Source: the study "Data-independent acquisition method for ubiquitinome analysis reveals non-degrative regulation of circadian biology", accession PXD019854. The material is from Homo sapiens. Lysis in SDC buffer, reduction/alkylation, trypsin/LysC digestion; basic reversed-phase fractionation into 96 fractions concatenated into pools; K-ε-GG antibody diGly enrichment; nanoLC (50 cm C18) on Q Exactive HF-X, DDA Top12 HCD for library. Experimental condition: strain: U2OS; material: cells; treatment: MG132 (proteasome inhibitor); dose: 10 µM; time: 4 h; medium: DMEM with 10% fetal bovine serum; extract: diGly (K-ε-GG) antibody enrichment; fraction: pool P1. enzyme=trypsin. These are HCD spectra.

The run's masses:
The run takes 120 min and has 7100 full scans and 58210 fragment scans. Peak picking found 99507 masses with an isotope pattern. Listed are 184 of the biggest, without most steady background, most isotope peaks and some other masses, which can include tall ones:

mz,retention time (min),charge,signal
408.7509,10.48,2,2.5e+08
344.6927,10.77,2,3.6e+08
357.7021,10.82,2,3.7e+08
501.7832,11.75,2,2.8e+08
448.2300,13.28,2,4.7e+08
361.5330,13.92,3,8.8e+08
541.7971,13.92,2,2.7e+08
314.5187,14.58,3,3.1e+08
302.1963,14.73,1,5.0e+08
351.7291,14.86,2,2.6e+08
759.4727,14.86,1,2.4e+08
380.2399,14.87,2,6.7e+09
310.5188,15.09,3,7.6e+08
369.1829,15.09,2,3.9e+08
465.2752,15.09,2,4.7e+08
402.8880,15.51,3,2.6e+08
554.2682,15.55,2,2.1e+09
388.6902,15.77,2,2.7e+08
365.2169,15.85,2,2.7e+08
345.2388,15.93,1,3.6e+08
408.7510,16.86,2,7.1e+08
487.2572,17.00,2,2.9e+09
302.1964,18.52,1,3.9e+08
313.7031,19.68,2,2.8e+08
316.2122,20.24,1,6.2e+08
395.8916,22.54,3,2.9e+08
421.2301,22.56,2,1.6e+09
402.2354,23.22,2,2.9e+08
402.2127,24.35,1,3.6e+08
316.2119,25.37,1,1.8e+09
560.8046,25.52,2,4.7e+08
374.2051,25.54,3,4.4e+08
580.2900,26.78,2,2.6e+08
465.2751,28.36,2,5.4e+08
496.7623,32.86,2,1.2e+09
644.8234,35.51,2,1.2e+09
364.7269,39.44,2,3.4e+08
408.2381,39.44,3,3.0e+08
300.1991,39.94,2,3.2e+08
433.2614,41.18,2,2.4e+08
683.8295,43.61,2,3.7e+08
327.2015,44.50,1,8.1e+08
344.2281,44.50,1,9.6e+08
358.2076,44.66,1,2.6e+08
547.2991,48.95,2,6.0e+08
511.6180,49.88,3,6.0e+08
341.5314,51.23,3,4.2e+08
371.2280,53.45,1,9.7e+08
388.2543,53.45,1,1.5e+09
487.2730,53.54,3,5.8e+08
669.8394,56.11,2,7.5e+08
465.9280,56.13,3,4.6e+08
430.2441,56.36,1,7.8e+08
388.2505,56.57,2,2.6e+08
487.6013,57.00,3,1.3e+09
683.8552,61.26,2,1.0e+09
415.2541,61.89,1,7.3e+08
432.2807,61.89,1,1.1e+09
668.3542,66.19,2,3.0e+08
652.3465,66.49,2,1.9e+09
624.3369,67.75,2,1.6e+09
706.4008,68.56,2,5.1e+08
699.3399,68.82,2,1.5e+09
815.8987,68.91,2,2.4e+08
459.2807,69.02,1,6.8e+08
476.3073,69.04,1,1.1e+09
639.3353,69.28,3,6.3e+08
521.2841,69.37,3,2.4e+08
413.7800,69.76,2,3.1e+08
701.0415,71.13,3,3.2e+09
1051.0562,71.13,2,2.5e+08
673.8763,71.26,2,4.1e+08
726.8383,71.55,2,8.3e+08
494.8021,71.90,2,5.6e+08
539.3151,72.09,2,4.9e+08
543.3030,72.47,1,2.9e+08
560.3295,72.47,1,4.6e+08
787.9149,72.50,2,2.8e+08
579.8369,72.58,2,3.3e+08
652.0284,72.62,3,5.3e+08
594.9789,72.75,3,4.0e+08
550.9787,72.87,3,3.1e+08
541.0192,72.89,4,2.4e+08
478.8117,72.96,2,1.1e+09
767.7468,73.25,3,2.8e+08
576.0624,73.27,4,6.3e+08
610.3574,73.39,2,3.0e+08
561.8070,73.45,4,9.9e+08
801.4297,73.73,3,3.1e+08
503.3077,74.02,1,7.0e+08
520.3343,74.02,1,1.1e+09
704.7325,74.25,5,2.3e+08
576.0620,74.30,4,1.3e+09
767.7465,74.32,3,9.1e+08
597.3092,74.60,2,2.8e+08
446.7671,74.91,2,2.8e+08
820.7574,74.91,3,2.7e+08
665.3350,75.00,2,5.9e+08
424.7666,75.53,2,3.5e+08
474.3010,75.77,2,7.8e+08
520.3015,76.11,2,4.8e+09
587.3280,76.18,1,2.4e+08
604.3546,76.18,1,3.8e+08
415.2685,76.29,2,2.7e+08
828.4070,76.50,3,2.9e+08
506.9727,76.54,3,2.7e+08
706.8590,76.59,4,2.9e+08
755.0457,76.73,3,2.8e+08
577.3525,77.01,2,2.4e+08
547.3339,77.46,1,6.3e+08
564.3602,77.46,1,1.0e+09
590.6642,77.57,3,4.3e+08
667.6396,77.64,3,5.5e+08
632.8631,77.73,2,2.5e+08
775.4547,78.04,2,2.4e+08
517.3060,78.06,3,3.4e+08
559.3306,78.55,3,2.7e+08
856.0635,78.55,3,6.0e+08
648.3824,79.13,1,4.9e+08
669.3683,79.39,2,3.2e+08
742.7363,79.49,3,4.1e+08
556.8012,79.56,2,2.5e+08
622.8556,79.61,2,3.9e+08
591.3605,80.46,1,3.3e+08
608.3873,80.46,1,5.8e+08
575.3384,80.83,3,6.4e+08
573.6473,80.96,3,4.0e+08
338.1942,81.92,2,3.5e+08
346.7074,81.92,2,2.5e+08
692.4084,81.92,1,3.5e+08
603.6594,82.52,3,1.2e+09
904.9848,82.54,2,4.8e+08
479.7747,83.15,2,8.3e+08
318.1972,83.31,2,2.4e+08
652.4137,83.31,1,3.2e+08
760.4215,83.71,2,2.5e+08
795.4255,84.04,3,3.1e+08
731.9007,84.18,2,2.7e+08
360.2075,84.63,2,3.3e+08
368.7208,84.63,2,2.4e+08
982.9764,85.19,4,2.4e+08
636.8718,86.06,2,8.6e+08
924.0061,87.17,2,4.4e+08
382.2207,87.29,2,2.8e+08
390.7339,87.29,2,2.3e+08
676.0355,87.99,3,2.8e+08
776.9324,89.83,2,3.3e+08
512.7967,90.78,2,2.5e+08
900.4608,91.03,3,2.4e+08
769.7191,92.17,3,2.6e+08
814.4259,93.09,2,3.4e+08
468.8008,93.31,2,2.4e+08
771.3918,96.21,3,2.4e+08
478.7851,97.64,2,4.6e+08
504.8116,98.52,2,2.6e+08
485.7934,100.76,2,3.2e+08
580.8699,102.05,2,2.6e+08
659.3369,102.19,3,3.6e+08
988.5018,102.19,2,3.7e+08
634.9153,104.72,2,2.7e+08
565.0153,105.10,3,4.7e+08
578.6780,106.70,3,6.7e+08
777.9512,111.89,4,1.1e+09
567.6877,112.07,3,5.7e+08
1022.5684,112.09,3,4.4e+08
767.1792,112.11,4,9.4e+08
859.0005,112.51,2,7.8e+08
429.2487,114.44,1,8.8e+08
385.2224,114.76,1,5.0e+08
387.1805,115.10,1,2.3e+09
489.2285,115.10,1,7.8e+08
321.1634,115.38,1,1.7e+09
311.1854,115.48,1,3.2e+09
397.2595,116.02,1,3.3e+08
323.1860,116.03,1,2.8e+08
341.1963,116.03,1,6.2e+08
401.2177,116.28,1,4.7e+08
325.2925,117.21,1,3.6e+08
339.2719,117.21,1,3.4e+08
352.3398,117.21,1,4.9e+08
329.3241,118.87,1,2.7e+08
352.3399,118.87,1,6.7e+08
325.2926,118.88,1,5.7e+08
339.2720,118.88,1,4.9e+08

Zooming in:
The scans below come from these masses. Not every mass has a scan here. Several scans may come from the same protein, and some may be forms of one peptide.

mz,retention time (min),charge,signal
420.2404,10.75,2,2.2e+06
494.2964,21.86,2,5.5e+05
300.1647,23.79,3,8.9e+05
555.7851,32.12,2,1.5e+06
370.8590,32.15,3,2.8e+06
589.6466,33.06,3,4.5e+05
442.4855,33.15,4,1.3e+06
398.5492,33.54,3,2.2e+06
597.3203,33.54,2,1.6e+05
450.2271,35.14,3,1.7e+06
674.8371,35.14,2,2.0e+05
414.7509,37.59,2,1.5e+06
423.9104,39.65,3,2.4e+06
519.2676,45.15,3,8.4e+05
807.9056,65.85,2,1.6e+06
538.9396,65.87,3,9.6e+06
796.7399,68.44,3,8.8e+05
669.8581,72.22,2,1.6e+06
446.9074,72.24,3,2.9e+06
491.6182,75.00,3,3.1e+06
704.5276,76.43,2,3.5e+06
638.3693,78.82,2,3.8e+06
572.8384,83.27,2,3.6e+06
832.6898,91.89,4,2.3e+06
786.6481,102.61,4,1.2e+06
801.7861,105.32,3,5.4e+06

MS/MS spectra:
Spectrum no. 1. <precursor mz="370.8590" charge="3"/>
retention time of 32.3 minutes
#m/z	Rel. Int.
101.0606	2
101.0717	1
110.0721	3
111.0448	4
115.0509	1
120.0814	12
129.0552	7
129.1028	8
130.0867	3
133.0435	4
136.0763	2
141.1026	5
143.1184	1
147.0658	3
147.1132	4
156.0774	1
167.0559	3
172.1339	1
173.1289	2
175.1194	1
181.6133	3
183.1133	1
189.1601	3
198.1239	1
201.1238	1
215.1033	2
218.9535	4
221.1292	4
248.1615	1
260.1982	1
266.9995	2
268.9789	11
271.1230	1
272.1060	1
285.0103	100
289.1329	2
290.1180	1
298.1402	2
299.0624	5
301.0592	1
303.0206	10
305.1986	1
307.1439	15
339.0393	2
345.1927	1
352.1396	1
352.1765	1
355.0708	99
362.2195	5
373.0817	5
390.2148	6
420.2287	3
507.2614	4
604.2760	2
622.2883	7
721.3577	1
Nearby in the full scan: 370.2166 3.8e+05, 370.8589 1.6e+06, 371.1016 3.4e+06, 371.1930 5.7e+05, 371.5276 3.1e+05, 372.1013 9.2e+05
Identified fragments:
147.1132 → y1+
307.1439 → y2+
420.2287 → y3+
507.2614 → y4+
622.2883 → y5+
721.3577 → y6+
390.2148 → b2+
129.1028 → y1-H2O+
130.0867 → y1-NH3+
289.1329 → y2-H2O+
290.1180 → y2-NH3+
604.2760 → y5-H2O+
352.1765 → y6-H2O++
362.2195 → a2+
120.0814 → immonium F
133.0435 → immonium C(cam)
Call: K(gg)FVDSIC(cam)K
How sure: very high, 99%
Other possibilities: none

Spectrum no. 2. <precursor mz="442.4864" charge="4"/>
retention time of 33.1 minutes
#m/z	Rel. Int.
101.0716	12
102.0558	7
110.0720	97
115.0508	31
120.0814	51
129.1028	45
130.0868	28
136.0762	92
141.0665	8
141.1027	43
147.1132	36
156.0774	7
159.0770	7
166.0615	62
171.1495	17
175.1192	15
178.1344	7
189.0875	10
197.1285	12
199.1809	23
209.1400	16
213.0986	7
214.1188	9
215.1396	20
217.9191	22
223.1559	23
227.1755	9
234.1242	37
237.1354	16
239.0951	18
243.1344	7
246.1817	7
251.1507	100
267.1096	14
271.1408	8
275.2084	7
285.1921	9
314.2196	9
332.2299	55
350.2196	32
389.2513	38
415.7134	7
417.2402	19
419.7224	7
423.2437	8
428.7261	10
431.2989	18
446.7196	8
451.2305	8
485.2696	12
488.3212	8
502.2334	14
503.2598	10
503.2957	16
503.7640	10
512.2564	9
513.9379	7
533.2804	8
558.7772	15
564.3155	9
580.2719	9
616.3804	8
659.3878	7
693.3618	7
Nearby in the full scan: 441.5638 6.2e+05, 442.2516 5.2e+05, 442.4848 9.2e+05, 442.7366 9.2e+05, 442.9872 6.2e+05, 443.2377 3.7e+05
Identified fragments:
147.1132 → y1+
389.2513 → y2+
488.3212 → y3+
251.1507 → b2+
350.2196 → b3+
564.3155 → b5+
693.3618 → b6+
415.7134 → b7++
558.7772 → b10++
129.1028 → y1-H2O+
130.0868 → y1-NH3+
223.1559 → a2+
451.2305 → internal-HVVD
101.0716 → immonium Q
102.0558 → immonium E
110.0720 → immonium H
136.0762 → immonium Y
Call: IHVVDEHTGQYVK(gg)K
How sure: very high, 99%
Other possibilities: none

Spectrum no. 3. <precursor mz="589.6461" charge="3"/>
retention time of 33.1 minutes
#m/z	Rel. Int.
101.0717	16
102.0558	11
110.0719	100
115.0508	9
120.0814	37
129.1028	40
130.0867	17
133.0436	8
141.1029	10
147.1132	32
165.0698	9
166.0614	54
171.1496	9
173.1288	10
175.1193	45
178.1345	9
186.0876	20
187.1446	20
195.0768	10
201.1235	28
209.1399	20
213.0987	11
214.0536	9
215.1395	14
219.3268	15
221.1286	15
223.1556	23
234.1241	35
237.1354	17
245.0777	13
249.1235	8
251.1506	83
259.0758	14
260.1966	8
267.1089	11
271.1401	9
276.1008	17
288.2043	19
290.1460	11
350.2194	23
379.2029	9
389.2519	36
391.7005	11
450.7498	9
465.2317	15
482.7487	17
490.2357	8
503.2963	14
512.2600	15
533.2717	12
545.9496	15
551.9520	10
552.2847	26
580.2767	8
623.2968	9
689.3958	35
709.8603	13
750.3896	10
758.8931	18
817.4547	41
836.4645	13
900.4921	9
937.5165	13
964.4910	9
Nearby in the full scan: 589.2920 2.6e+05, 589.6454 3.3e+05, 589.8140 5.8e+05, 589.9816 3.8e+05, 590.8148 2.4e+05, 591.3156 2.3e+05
Same neutral mass as scan 2, at another charge and at about the same time. Recurring here: scan 2's b2+, b3+, y1+ and y2+.
Identified fragments:
147.1132 → y1+
389.2519 → y2+
836.4645 → y6+
937.5165 → y7+
758.8931 → y12++
551.9520 → y13+++
251.1506 → b2+
350.2194 → b3+
129.1028 → y1-H2O+
130.0867 → y1-NH3+
223.1556 → a2+
101.0717 → immonium Q
102.0558 → immonium E
110.0719 → immonium H
Call: IHVVDEHTGQYVK(gg)K
How sure: high, 90%
Other possibilities: none
Likely interfering peptide: LTM(ox)QVSSLQR, charge 2, m/z 589.81; its peaks: y1+ 175.1193, b2+ 215.1395, b4+ 490.2357, y4+ 503.2963, y6+ 689.3958, y7+ 817.4547, y8+ 964.4910

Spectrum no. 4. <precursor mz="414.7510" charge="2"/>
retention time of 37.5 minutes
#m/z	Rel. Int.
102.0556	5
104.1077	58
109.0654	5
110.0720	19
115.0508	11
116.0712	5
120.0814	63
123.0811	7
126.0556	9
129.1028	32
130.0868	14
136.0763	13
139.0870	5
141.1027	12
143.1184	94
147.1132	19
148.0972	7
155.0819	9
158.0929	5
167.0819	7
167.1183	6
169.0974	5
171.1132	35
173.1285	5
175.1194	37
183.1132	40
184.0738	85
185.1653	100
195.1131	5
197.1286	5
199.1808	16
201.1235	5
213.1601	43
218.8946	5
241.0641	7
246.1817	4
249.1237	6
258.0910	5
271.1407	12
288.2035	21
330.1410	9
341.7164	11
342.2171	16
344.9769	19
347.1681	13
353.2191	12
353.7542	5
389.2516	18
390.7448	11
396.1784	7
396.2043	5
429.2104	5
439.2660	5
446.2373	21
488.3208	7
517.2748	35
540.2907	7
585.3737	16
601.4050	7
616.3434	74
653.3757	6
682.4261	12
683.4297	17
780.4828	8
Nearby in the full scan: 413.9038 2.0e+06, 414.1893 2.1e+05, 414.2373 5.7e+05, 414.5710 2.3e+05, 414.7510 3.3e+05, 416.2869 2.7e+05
Identified fragments:
175.1194 → y1+
347.1681 → y3+
446.2373 → y4+
517.2748 → y5+
616.3434 → y6+
213.1601 → b2+
158.0929 → y1-NH3+
330.1410 → y3-NH3+
429.2104 → y4-NH3+
185.1653 → a2+
Call: VIVAVGDR
How sure: high, 90%
Other possibilities: none

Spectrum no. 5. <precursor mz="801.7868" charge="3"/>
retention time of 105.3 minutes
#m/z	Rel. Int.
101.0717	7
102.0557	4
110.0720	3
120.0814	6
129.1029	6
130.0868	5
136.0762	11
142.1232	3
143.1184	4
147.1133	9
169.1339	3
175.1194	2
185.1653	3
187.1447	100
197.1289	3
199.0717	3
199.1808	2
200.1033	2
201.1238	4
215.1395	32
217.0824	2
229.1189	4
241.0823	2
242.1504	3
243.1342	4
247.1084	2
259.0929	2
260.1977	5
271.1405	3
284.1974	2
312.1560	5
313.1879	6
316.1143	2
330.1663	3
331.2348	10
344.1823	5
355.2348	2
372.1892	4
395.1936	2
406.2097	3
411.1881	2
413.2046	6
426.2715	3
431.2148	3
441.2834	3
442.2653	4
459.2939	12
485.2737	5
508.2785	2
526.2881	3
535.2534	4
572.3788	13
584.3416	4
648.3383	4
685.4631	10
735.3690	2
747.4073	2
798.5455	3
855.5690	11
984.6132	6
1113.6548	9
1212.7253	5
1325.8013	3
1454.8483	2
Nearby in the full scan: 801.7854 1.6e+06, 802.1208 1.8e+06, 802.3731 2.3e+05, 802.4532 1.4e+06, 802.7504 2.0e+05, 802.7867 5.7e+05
Identified fragments:
147.1133 → y1+
260.1977 → y2+
331.2348 → y3+
459.2939 → y4+
572.3788 → y5+
685.4631 → y6+
798.5455 → y7+
855.5690 → y8+
984.6132 → y9+
1113.6548 → y10+
1212.7253 → y11+
1325.8013 → y12+
1454.8483 → y13+
215.1395 → b2+
344.1823 → b3+
431.2148 → b4+
129.1029 → y1-H2O+
130.0868 → y1-NH3+
441.2834 → y4-H2O+
442.2653 → y4-NH3+
197.1289 → b2-H2O+
413.2046 → b4-H2O+
526.2881 → b5-H2O+
187.1447 → a2+
199.0717 → internal-ES-H2O
200.1033 → internal-QA
201.1238 → internal-SL
217.0824 → internal-ES
229.1189 → internal-VE
241.0823 → internal-EE-H2O
242.1504 → internal-IQ
243.1342 → internal-IE
259.0929 → internal-EE
284.1974 → internal-GLL
312.1560 → internal-IES-H2O
313.1879 → internal-IQA
316.1143 → internal-EEG
330.1663 → internal-IES
355.2348 → internal-LIQ
372.1892 → internal-K(gg)E
406.2097 → internal-YK(gg)
426.2715 → internal-LIQA
485.2737 → internal-K(gg)EL
535.2534 → internal-YK(gg)E
584.3416 → internal-K(gg)ELV
648.3383 → internal-LYK(gg)E
101.0717 → immonium Q
102.0557 → immonium E
136.0762 → immonium Y
Call: TIESLYK(gg)ELVEEGLLIQALK
How sure: very high, 99%
Other possibilities: none

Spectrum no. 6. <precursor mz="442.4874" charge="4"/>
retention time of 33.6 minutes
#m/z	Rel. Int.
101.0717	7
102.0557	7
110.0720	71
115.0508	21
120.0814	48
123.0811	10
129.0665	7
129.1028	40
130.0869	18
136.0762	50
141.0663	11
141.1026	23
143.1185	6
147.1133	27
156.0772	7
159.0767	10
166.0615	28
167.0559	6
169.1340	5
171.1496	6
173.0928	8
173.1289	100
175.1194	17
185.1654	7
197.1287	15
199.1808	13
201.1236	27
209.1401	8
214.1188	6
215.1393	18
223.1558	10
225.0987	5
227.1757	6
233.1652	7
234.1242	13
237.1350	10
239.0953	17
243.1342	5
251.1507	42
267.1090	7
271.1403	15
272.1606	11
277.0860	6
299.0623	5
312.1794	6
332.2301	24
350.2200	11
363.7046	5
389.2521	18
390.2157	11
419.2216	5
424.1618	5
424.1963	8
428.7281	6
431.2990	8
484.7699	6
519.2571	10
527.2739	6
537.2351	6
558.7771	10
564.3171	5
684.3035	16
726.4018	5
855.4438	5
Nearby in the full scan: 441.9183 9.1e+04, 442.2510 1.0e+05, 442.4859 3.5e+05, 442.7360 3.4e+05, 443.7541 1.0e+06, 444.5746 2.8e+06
Same precursor as scan 2. Recurring here: that scan's b2+, b3+, b5+, b10++, y1+ and y2+.
Identified fragments:
147.1133 → y1+
389.2521 → y2+
251.1507 → b2+
350.2200 → b3+
564.3171 → b5+
558.7771 → b10++
129.1028 → y1-H2O+
130.0869 → y1-NH3+
223.1558 → a2+
424.1963 → internal-HTGQ
101.0717 → immonium Q
102.0557 → immonium E
110.0720 → immonium H
136.0762 → immonium Y
Call: IHVVDEHTGQYVK(gg)K
How sure: high, 90%
Other possibilities: none

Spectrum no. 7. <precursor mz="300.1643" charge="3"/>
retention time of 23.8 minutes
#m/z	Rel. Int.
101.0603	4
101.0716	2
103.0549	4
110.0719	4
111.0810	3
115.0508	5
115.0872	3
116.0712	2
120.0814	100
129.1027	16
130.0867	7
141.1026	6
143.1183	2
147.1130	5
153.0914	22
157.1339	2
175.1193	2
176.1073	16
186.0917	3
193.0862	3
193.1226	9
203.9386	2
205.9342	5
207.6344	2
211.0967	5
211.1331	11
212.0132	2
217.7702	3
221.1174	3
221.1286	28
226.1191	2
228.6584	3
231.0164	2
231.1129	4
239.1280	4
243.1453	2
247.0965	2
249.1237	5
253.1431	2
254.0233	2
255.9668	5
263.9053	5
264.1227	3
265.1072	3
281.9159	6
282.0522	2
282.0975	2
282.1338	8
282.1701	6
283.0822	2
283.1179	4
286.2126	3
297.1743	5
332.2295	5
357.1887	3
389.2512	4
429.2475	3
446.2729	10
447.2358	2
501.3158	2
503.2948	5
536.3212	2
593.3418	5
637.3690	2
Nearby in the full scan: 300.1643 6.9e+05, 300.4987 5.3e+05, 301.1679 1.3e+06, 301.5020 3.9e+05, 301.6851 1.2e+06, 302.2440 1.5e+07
Identified fragments:
175.1193 → y1+
446.2729 → y4+
593.3418 → y5+
297.1743 → y5++
429.2475 → y4-NH3+
120.0814 → immonium F
Call: GFTFSALR
How sure: moderate, 80%
Other possibilities: none

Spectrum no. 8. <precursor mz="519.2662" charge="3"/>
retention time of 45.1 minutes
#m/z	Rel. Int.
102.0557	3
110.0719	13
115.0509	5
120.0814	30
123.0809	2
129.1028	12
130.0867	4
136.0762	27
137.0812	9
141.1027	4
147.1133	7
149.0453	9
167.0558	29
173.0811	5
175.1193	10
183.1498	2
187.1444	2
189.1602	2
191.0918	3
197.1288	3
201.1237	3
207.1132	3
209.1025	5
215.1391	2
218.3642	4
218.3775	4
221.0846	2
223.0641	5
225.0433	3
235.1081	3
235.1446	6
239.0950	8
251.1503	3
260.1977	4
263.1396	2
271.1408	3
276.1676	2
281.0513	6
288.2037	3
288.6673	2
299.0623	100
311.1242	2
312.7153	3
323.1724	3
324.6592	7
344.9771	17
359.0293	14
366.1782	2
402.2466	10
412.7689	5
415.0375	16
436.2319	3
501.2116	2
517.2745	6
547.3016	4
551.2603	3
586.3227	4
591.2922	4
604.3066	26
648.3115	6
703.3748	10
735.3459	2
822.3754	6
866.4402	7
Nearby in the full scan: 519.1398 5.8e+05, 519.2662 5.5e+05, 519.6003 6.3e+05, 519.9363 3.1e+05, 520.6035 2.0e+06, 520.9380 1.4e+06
Identified fragments:
175.1193 → y1+
288.2037 → y2+
402.2466 → y3+
517.2745 → y4+
604.3066 → y5+
703.3748 → y6+
866.4402 → y7+
235.1081 → b2+
591.2922 → b4+
207.1132 → a2+
120.0814 → immonium F
136.0762 → immonium Y
Call: FSNK(gg)VYVSDNIR
How sure: very high, 99%
Other possibilities: none

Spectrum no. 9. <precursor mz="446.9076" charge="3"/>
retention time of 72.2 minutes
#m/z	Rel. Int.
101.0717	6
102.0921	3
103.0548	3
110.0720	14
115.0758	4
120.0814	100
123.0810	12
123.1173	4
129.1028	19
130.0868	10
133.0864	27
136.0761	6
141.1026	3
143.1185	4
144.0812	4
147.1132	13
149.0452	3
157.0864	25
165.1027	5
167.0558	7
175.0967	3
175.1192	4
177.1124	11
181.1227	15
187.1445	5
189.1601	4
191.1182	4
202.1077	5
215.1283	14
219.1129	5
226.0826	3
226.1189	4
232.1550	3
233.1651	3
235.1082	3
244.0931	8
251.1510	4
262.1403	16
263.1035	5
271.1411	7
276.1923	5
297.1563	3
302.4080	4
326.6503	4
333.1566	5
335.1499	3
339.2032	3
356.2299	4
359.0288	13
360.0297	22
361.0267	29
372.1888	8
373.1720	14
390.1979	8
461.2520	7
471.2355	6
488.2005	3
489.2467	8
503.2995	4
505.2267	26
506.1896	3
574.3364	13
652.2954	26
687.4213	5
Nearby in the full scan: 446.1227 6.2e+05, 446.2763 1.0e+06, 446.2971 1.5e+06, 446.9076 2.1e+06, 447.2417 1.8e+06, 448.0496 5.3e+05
Identified fragments:
147.1132 → y1+
262.1403 → y2+
390.1979 → y3+
505.2267 → y4+
652.2954 → y5+
326.6503 → y5++
356.2299 → b2+
503.2995 → b3+
574.3364 → b4+
687.4213 → b5+
129.1028 → y1-H2O+
130.0868 → y1-NH3+
372.1888 → y3-H2O+
373.1720 → y3-NH3+
488.2005 → y4-NH3+
339.2032 → b2-NH3+
191.1182 → internal-FA-CO
219.1129 → internal-FA
235.1082 → internal-FD-CO
244.0931 → internal-DQ
263.1035 → internal-FD
461.2520 → internal-K(gg)FA
506.1896 → internal-FDQD
101.0717 → immonium Q
120.0814 → immonium F
Call: LK(gg)FALFDQDK
How sure: very high, 99%
Other possibilities: none

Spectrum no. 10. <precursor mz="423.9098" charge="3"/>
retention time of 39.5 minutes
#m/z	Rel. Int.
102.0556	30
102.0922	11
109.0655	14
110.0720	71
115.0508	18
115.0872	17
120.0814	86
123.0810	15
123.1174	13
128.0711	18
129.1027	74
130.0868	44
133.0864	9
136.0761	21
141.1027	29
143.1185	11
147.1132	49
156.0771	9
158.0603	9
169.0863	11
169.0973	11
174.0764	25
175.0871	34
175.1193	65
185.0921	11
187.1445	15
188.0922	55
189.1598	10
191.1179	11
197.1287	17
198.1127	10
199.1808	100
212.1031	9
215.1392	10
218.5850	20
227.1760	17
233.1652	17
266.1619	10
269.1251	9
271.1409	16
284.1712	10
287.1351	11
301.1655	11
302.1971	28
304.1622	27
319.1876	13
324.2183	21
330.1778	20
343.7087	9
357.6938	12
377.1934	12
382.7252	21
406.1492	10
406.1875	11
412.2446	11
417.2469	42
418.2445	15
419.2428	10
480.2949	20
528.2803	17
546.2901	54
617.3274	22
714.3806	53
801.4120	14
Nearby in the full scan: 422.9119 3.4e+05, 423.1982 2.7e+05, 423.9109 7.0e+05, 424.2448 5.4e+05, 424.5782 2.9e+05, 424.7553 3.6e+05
Identified fragments:
175.1193 → y1+
304.1622 → y2+
417.2469 → y3+
546.2901 → y4+
617.3274 → y5+
714.3806 → y6+
357.6938 → y6++
801.4120 → y7+
227.1760 → b2+
287.1351 → y2-NH3+
528.2803 → y4-H2O+
199.1808 → a2+
102.0556 → immonium E
Call: LIK(gg)SPAEIER
How sure: very high, 99%
Other possibilities: none

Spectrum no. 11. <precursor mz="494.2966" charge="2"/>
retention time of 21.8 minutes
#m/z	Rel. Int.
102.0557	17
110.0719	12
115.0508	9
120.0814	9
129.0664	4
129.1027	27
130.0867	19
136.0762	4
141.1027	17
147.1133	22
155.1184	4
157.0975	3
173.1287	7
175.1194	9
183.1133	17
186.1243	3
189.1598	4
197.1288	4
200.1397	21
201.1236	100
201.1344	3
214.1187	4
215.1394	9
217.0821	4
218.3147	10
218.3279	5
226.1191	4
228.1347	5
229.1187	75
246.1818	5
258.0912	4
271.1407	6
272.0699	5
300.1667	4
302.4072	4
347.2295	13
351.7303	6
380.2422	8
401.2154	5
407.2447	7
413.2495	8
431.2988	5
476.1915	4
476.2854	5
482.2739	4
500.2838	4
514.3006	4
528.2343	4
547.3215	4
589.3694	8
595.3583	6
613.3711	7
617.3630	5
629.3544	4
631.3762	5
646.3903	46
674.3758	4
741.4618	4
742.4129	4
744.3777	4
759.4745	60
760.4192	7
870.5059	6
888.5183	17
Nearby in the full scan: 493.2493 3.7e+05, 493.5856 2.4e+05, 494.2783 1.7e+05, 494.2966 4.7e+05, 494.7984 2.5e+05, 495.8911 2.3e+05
Identified fragments:
147.1133 → y1+
246.1818 → y2+
347.2295 → y3+
589.3694 → y4+
646.3903 → y5+
759.4745 → y6+
380.2422 → y6++
888.5183 → y7+
229.1187 → b2+
742.4129 → b6+
129.1027 → y1-H2O+
130.0867 → y1-NH3+
741.4618 → y6-H2O+
870.5059 → y7-H2O+
201.1236 → a2+
300.1667 → internal-GK(gg)
401.2154 → internal-GK(gg)T
413.2495 → internal-IGK(gg)
500.2838 → internal-GK(gg)TV
514.3006 → internal-IGK(gg)T
102.0557 → immonium E
Call: VEIGK(gg)TVK
How sure: very high, 99%
Other possibilities: none

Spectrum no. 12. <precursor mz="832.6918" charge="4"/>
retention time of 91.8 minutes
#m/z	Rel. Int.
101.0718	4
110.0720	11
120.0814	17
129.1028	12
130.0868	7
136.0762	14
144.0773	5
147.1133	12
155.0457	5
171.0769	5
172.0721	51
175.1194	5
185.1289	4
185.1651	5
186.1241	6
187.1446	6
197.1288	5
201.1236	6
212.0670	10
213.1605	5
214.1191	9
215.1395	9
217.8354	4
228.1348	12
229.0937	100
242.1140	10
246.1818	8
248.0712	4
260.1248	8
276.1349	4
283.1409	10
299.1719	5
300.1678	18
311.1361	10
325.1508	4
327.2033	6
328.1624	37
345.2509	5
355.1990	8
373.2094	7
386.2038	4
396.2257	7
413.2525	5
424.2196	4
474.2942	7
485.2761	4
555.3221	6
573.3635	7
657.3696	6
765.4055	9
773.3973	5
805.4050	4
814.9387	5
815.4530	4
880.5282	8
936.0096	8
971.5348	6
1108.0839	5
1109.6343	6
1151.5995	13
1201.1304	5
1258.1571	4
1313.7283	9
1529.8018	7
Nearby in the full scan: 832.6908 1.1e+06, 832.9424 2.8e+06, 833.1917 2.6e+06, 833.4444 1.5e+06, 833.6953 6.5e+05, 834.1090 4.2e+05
Identified fragments:
147.1133 → y1+
246.1818 → y2+
345.2509 → y3+
474.2942 → y4+
573.3635 → y5+
880.5282 → y8+
1109.6343 → y10+
555.3221 → y10++
1313.7283 → y12+
657.3696 → y12++
1529.8018 → y14+
765.4055 → y14++
814.9387 → y15++
936.0096 → y16++
971.5348 → y17++
1108.0839 → y19++
1151.5995 → y20++
1201.1304 → y21++
1258.1571 → y22++
172.0721 → b2+
229.0937 → b3+
328.1624 → b4+
129.1028 → y1-H2O+
130.0868 → y1-NH3+
155.0457 → b2-NH3+
212.0670 → b3-NH3+
311.1361 → b4-NH3+
424.2196 → b5-NH3+
144.0773 → a2+
300.1678 → a4+
185.1289 → internal-AL
185.1651 → internal-VL-CO
186.1241 → internal-NV-CO
187.1446 → internal-LT-CO
197.1288 → internal-LT-H2O
201.1236 → internal-VT
213.1605 → internal-VL
214.1191 → internal-NV
215.1395 → internal-LT
228.1348 → internal-LN
242.1140 → internal-TSA-H2O
248.0712 → internal-SC(cam)
260.1248 → internal-TSA
299.1719 → internal-ALN
327.2033 → internal-LNV
373.2094 → internal-LTSA
386.2038 → internal-SALN
413.2525 → internal-AK(gg)V
101.0718 → immonium Q
110.0720 → immonium H
120.0814 → immonium F
Call: NGGVLTSALNVSC(cam)LAK(gg)VTDGFTQGHIVEVVK
How sure: very high, 99%
Other possibilities: none

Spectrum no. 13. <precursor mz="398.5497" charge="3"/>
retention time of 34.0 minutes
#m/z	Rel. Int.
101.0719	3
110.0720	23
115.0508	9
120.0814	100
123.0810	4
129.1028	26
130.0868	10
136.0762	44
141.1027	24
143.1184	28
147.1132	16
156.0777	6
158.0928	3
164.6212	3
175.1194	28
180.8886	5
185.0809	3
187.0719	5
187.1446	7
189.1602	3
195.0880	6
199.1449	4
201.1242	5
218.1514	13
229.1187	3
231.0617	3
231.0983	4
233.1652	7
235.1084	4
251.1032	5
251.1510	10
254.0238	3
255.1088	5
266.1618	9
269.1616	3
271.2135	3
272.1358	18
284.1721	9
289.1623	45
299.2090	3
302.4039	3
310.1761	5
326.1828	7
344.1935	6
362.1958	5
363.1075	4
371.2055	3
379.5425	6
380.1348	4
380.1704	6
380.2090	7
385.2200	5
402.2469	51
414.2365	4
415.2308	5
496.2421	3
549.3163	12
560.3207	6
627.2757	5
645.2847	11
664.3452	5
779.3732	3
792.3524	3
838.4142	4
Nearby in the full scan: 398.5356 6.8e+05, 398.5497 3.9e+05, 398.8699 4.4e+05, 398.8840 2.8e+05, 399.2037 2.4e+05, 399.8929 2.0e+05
Identified fragments:
147.1132 → y1+
284.1721 → y2+
560.3207 → y4+
362.1958 → y5++
838.4142 → y6+
129.1028 → y1-H2O+
130.0868 → y1-NH3+
266.1618 → y2-H2O+
779.3732 → b5-H2O+
110.0720 → immonium H
136.0762 → immonium Y
Call: K(gg)LDYYLHK
How sure: very high, 99%
Other possibilities: none

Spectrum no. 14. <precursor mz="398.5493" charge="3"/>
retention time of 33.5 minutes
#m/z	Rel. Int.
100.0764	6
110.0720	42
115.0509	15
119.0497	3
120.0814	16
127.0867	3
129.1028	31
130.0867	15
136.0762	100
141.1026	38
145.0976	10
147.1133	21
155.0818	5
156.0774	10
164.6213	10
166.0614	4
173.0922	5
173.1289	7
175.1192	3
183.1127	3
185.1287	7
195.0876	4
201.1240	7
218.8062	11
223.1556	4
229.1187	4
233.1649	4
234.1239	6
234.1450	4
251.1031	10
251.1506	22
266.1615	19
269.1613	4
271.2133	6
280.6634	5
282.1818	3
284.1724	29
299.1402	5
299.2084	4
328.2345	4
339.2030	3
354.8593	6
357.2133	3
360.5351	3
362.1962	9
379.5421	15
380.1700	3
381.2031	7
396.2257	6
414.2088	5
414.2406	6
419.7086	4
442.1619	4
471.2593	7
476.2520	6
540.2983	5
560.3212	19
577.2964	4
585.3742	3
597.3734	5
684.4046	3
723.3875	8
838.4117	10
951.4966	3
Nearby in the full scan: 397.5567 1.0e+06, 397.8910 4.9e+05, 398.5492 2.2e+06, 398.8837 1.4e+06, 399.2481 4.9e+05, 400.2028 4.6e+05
The same precursor as scan 13. The peaks in common include scan 13's y1+, y2+, y4+, y5++ and y6+.
Identified fragments:
147.1133 → y1+
284.1724 → y2+
560.3212 → y4+
280.6634 → y4++
723.3875 → y5+
362.1962 → y5++
838.4117 → y6+
419.7086 → y6++
951.4966 → y7+
476.2520 → y7++
471.2593 → b3+
129.1028 → y1-H2O+
130.0867 → y1-NH3+
266.1615 → y2-H2O+
339.2030 → b2-NH3+
328.2345 → a2+
201.1240 → internal-LD-CO
223.1556 → internal-LH-CO
229.1187 → internal-LD
251.1506 → internal-LH
442.1619 → internal-DYY
110.0720 → immonium H
136.0762 → immonium Y
Call: K(gg)LDYYLHK
How sure: very high, 99%
Other possibilities: none

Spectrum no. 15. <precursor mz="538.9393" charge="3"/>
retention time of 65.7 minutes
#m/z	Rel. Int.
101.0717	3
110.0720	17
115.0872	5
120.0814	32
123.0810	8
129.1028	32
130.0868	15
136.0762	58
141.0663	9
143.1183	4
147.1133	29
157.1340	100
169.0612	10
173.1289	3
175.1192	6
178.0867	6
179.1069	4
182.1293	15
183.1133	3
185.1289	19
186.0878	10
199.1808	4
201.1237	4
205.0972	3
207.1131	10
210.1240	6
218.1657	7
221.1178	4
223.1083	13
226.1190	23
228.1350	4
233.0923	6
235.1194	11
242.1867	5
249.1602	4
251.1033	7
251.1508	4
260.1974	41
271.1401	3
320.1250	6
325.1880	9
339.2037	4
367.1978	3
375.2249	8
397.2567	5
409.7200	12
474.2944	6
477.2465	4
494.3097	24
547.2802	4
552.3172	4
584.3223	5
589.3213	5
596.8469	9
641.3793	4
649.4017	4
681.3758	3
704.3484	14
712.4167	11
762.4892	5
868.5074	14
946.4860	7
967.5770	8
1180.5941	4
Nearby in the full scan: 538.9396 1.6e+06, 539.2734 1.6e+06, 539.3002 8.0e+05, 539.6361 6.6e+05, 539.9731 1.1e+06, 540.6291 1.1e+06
Identified fragments:
147.1133 → y1+
260.1974 → y2+
375.2249 → y3+
474.2944 → y4+
589.3213 → y5+
704.3484 → y6+
946.4860 → y7+
547.2802 → y8++
1180.5941 → y9+
185.1289 → b2+
129.1028 → y1-H2O+
130.0868 → y1-NH3+
242.1867 → y2-H2O+
157.1340 → a2+
223.1083 → internal-YS-CO
233.0923 → internal-YS-H2O
251.1033 → internal-YS
477.2465 → internal-SFK(gg)
120.0814 → immonium F
136.0762 → immonium Y
Call: AIYSSFK(gg)DDVDLK
How sure: very high, 99%
Other possibilities: none

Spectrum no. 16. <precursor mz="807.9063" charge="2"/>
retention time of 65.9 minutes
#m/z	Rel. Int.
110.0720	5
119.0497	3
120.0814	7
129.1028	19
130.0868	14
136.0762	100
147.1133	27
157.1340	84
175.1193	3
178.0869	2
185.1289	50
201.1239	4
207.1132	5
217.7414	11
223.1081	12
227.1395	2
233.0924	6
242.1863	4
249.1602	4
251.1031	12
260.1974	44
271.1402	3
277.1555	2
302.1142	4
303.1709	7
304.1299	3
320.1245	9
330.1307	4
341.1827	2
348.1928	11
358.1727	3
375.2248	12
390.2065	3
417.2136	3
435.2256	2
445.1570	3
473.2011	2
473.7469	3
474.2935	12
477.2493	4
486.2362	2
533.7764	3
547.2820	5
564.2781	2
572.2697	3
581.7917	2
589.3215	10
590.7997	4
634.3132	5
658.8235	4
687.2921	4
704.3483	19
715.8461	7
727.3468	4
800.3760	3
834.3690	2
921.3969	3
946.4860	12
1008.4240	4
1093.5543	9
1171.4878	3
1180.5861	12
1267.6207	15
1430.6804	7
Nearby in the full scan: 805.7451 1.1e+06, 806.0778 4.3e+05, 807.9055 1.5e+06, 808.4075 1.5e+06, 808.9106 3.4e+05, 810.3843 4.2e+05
The same neutral mass as scan 15, at another charge and at about the same time. Shared peaks include scan 15's y2+, y3+, y4+, y5+, y6+, y7+, y8++ and y9+.
Identified fragments:
147.1133 → y1+
260.1974 → y2+
375.2248 → y3+
474.2935 → y4+
589.3215 → y5+
704.3483 → y6+
946.4860 → y7+
473.7469 → y7++
1093.5543 → y8+
547.2820 → y8++
1180.5861 → y9+
590.7997 → y9++
1267.6207 → y10+
634.3132 → y10++
1430.6804 → y11+
715.8461 → y11++
185.1289 → b2+
348.1928 → b3+
435.2256 → b4+
129.1028 → y1-H2O+
130.0868 → y1-NH3+
242.1863 → y2-H2O+
581.7917 → y9-H2O++
417.2136 → b4-H2O+
157.1340 → a2+
223.1081 → internal-YS-CO
233.0924 → internal-YS-H2O
249.1602 → internal-IY-CO
251.1031 → internal-YS
277.1555 → internal-IY
330.1307 → internal-DDV
358.1727 → internal-K(gg)D
445.1570 → internal-DDVD
473.2011 → internal-K(gg)DD
477.2493 → internal-SFK(gg)
564.2781 → internal-SSFK(gg)
572.2697 → internal-K(gg)DDV
120.0814 → immonium F
136.0762 → immonium Y
Call: AIYSSFK(gg)DDVDLK
How sure: very high, 99%
Other possibilities: none

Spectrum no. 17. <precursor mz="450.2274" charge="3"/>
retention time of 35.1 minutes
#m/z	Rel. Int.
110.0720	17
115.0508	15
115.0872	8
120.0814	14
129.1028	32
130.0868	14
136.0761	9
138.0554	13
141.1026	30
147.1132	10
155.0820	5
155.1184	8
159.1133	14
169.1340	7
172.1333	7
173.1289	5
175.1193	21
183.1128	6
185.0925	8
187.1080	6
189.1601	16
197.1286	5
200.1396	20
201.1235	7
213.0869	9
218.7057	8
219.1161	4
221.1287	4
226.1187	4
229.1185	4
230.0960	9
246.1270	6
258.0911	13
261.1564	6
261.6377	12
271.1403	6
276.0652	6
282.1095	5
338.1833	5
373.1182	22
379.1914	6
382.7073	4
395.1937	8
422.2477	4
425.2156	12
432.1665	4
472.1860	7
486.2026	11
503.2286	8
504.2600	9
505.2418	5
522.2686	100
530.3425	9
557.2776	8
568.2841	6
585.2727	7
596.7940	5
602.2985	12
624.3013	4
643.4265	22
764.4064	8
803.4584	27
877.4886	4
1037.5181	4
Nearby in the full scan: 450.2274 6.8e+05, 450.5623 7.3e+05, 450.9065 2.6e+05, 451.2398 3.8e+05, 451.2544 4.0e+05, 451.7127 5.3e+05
Identified fragments:
175.1193 → y1+
338.1833 → y2+
425.2156 → y3+
522.2686 → y4+
261.6377 → y4++
764.4064 → y5+
382.7073 → y5++
877.4886 → y6+
1037.5181 → y7+
197.1286 → b2+
472.1860 → b4+
585.2727 → b5+
504.2600 → y4-H2O+
505.2418 → y4-NH3+
169.1340 → a2+
557.2776 → a5+
373.1182 → internal-PDC(cam)
486.2026 → internal-PDC(cam)I
136.0761 → immonium Y
Call: VPDC(cam)IK(gg)PSYR
How sure: very high, 99%
Other possibilities: none

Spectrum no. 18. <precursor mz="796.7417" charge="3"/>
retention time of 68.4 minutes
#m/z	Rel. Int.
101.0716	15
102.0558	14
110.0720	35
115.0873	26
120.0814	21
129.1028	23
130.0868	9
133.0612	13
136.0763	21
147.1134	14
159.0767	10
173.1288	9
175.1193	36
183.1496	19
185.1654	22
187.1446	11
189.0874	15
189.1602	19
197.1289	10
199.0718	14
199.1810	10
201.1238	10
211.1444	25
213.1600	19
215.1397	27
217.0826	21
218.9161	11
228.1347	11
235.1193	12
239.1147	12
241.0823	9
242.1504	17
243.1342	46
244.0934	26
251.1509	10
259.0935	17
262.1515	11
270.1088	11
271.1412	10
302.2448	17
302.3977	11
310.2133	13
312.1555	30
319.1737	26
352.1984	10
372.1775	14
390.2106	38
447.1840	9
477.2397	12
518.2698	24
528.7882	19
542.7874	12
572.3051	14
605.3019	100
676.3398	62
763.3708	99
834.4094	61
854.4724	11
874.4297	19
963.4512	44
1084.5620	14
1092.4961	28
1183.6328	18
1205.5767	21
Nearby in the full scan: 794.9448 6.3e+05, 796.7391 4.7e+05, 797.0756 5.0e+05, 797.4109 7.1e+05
Identified fragments:
175.1193 → y1+
262.1515 → y2+
319.1737 → y3+
390.2106 → y4+
518.2698 → y5+
605.3019 → y6+
676.3398 → y7+
763.3708 → y8+
834.4094 → y9+
963.4512 → y10+
1092.4961 → y11+
1205.5767 → y12+
217.0826 → b2+
572.3051 → b4+
874.4297 → b7+
1084.5620 → b9+
542.7874 → b9++
1183.6328 → b10+
199.0718 → b2-H2O+
312.1555 → b3-H2O+
477.2397 → b8-H2O++
189.0874 → a2+
159.0767 → internal-AS
183.1496 → internal-PL-CO
185.1654 → internal-LV-CO
187.1446 → internal-TL-CO
197.1289 → internal-TL-H2O
211.1444 → internal-PL
213.1600 → internal-LV
215.1397 → internal-TL
241.0823 → internal-EE-H2O
243.1342 → internal-LE
259.0935 → internal-EE
310.2133 → internal-PLV
372.1775 → internal-LEE
101.0716 → immonium Q
102.0558 → immonium E
Call: DTLK(gg)TSNPLVLEEASASQAGSR
How sure: very high, 99%
Other possibilities: none

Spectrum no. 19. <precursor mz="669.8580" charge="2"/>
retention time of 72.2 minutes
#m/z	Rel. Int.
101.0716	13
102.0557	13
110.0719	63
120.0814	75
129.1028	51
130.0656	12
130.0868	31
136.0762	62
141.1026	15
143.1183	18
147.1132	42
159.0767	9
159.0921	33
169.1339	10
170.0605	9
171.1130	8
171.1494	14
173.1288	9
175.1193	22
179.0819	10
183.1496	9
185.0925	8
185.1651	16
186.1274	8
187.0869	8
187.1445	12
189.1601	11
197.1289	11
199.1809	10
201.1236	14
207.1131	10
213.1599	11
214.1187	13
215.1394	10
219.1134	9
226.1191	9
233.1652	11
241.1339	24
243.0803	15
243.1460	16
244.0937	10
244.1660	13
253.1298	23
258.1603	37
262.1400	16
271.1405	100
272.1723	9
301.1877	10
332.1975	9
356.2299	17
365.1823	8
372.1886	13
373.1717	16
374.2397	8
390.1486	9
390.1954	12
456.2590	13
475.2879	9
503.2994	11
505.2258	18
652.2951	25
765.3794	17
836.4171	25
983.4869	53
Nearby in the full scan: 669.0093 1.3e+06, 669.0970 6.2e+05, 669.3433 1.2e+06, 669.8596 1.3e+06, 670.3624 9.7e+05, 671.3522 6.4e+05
The same neutral mass as scan 9, at another charge and at about the same time. Recurring here: scan 9's b2+, b3+, y1+, y2+, y3+, y4+ and y5+.
Identified fragments:
147.1132 → y1+
262.1400 → y2+
390.1954 → y3+
505.2258 → y4+
652.2951 → y5+
765.3794 → y6+
836.4171 → y7+
983.4869 → y8+
356.2299 → b2+
503.2994 → b3+
129.1028 → y1-H2O+
130.0868 → y1-NH3+
372.1886 → y3-H2O+
373.1717 → y3-NH3+
332.1975 → internal-FAL
101.0716 → immonium Q
120.0814 → immonium F
Call: LK(gg)FALFDQDK
How sure: very high, 99%
Other possibilities: none

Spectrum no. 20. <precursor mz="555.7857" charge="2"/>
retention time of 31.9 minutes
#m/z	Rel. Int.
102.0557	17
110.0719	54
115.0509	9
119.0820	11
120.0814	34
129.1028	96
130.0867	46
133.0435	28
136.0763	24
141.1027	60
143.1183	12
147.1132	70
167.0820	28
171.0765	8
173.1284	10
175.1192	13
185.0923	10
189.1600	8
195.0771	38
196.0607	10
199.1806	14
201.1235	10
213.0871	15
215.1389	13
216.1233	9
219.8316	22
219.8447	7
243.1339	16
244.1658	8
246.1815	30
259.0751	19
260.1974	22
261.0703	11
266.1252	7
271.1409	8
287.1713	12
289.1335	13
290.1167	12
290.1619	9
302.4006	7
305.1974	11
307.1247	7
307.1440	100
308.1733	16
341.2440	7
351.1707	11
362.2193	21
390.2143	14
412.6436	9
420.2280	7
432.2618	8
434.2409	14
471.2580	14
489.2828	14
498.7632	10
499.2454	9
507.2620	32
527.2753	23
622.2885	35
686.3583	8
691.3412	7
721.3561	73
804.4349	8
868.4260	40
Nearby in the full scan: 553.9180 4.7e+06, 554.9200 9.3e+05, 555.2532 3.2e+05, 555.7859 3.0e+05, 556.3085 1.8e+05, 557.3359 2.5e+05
The same neutral mass as scan 1, at another charge and at about the same time. The peaks in common include scan 1's b2+, y1+, y2+, y3+, y4+, y5+ and y6+.
Identified fragments:
147.1132 → y1+
307.1440 → y2+
420.2280 → y3+
507.2620 → y4+
622.2885 → y5+
721.3561 → y6+
868.4260 → y7+
390.2143 → b2+
489.2828 → b3+
691.3412 → b5+
129.1028 → y1-H2O+
130.0867 → y1-NH3+
289.1335 → y2-H2O+
290.1167 → y2-NH3+
362.2193 → a2+
120.0814 → immonium F
133.0435 → immonium C(cam)
Call: K(gg)FVDSIC(cam)K
How sure: very high, 99%
Other possibilities: none

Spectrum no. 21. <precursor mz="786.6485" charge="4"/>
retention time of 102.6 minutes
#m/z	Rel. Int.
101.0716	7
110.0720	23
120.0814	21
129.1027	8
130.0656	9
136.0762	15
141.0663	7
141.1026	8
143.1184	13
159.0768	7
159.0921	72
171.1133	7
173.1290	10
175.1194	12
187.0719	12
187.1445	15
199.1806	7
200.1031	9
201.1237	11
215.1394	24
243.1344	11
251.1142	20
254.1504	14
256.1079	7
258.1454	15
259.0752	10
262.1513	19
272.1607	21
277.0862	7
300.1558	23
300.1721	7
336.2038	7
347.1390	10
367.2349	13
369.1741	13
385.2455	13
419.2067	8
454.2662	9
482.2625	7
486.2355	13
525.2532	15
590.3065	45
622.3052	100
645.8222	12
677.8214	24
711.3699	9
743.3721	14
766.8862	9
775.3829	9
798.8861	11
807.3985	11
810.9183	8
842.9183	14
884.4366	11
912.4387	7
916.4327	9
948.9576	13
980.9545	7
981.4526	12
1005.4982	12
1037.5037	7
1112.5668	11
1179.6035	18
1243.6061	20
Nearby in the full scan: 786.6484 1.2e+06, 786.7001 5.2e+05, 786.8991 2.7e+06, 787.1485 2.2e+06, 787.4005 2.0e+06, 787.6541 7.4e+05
Identified fragments:
175.1194 → y1+
419.2067 → y3+
775.3829 → y6+
912.4387 → y7+
525.2532 → y8++
1243.6061 → y10+
622.3052 → y10++
807.3985 → y13++
842.9183 → y14++
916.4327 → y15++
980.9545 → y16++
1037.5037 → y17++
187.0719 → b2+
300.1558 → b3+
486.2355 → b4+
743.3721 → b7+
1179.6035 → y10-CH4SO+
590.3065 → y10-CH4SO++
677.8214 → y11-H2O++
798.8861 → y13-NH3++
810.9183 → y14-CH4SO++
884.4366 → y15-CH4SO++
948.9576 → y16-CH4SO++
1005.4982 → y17-CH4SO++
159.0768 → a2+
272.1607 → a3+
143.1184 → internal-LG-CO
171.1133 → internal-LG
173.1290 → internal-SL-CO
187.1445 → internal-IT-CO
200.1031 → internal-AQ
201.1237 → internal-SL
215.1394 → internal-IT
243.1344 → internal-IE
258.1454 → internal-SLG
259.0752 → internal-EM(ox)-H2O
277.0862 → internal-EM(ox)
300.1721 → internal-IW
347.1390 → internal-M(ox)AQ
385.2455 → internal-LGIT
101.0716 → immonium Q
110.0720 → immonium H
159.0921 → immonium W
981.4526 → y16++ M+1
Call: ADIWSLGITLIEM(ox)AQIEPPHHELNPM(ox)R
How sure: very high, 99%
Other possibilities: none

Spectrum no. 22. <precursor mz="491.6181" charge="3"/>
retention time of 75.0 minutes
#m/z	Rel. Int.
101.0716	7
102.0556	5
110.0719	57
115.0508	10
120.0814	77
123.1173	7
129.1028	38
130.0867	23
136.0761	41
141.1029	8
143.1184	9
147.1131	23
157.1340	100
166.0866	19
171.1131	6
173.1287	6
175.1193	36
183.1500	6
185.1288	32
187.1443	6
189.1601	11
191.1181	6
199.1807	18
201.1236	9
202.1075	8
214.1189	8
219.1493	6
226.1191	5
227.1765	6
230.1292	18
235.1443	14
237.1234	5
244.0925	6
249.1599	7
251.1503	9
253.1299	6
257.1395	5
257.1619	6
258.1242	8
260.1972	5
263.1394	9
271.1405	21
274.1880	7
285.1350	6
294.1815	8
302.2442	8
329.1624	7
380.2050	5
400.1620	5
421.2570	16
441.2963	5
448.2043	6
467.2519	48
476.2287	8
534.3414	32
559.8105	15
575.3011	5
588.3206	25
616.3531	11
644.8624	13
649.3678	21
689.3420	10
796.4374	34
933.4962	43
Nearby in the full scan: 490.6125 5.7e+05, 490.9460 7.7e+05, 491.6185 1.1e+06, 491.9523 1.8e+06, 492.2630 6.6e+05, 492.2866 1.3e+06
Identified fragments:
175.1193 → y1+
274.1880 → y2+
421.2570 → y3+
534.3414 → y4+
649.3678 → y5+
796.4374 → y6+
933.4962 → y7+
467.2519 → y7++
588.3206 → y8++
644.8624 → y9++
185.1288 → b2+
257.1619 → y2-NH3+
157.1340 → a2+
199.1807 → internal-LL-CO
227.1765 → internal-LL
257.1395 → internal-HF-CO
285.1350 → internal-HF
380.2050 → internal-K(gg)H
400.1620 → internal-HFD
110.0719 → immonium H
120.0814 → immonium F
Call: ALLK(gg)HFDLFVR
How sure: very high, 99%
Other possibilities: none

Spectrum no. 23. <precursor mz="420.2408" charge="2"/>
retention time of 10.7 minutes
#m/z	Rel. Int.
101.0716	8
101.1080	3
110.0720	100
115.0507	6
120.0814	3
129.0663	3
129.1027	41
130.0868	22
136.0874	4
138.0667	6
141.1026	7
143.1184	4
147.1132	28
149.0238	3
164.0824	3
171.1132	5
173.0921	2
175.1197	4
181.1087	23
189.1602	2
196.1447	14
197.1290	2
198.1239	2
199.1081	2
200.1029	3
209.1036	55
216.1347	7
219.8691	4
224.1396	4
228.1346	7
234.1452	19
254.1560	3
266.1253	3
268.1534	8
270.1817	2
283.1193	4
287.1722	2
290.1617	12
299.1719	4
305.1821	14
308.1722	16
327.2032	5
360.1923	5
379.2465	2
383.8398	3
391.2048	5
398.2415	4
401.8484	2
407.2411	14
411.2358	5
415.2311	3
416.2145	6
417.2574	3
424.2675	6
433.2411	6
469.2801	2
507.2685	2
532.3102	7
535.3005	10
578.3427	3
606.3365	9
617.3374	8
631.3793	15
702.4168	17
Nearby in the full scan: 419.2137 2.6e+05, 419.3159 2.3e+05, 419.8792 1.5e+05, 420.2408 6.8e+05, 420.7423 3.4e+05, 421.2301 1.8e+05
Identified fragments:
147.1132 → y1+
234.1452 → y2+
305.1821 → y3+
433.2411 → y4+
532.3102 → y5+
631.3793 → y6+
702.4168 → y7+
209.1036 → b2+
308.1722 → b3+
407.2411 → b4+
535.3005 → b5+
268.1534 → b5++
606.3365 → b6+
129.1027 → y1-H2O+
130.0868 → y1-NH3+
216.1347 → y2-H2O+
287.1722 → y3-H2O+
415.2311 → y4-H2O+
416.2145 → y4-NH3+
290.1617 → b3-H2O+
181.1087 → a2+
379.2465 → a4+
578.3427 → a6+
411.2358 → precursor-H2O++
143.1184 → internal-AV-CO
171.1132 → internal-AV
200.1029 → internal-QA
228.1346 → internal-VQ
270.1817 → internal-AVV
299.1719 → internal-VQA
327.2032 → internal-VVQ
398.2415 → internal-AVVQ
101.0716 → immonium Q
101.1080 → immonium K
110.0720 → immonium H
Call: HAVVQASK
How sure: very high, 99%
Other possibilities: none

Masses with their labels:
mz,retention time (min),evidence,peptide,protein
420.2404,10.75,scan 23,HAVVQASK,CPNE2
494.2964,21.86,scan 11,VEIGK(gg)TVK,NUP210
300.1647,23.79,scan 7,GFTFSALR (uncertain),"TMEM135, if the peptide is right"
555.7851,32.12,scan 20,K(gg)FVDSIC(cam)K,TMEM135
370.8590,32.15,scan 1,K(gg)FVDSIC(cam)K,TMEM135
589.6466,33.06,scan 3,IHVVDEHTGQYVK(gg)K,AHI1
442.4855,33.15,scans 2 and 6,IHVVDEHTGQYVK(gg)K,AHI1
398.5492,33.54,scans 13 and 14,K(gg)LDYYLHK,TMEM135
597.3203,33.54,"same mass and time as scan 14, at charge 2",K(gg)LDYYLHK,TMEM135
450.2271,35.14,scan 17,VPDC(cam)IK(gg)PSYR,AHI1
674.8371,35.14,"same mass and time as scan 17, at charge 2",VPDC(cam)IK(gg)PSYR,AHI1
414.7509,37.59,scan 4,VIVAVGDR,NUP210
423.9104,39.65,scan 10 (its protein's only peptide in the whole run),LIK(gg)SPAEIER,XPNPEP3 (rests on one peptide)
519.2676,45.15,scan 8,FSNK(gg)VYVSDNIR,NUP210
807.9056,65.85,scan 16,AIYSSFK(gg)DDVDLK,KIRREL1
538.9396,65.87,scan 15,AIYSSFK(gg)DDVDLK,KIRREL1
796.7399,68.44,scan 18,DTLK(gg)TSNPLVLEEASASQAGSR,ABCF3
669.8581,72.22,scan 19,LK(gg)FALFDQDK,CPNE2
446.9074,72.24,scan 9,LK(gg)FALFDQDK,CPNE2
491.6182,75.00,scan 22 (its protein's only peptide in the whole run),ALLK(gg)HFDLFVR,MSL3B (rests on one peptide)
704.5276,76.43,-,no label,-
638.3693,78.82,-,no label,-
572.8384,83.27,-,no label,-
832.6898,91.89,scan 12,NGGVLTSALNVSC(cam)LAK(gg)VTDGFTQGHIVEVVK,IQCA1
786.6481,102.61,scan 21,ADIWSLGITLIEM(ox)AQIEPPHHELNPM(ox)R,STK10
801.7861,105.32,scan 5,TIESLYK(gg)ELVEEGLLIQALK,IQCA1

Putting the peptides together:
- Scans 1, 13, 14 and 20: 2 peptides of Transmembrane protein 135 (TMEM135, Q86UB9). These scans cover residues 56-63 and 228-235 of its 458 residues. Scan 7 may belong here too.
- Scans 2, 3, 6 and 17: 2 peptides of Jouberin (AHI1, Q8N157). These scans cover residues 368-381 and 539-548 of its 1196 residues.
- Scans 4, 8 and 11: 3 peptides of Nuclear pore membrane glycoprotein 210 (NUP210, Q8TEM1). These scans cover residues 376-387, 989-996 and 1577-1584 of its 1887 residues.
- Scans 5 and 12: 2 peptides of Dynein regulatory complex protein 11 (IQCA1, Q86XH1). These scans cover residues 494-513 and 721-751 of its 822 residues.
- Scans 9, 19 and 23: 2 peptides of Copine-2 (CPNE2, Q96FN4). These scans cover residues 91-100 and 455-462 of its 548 residues.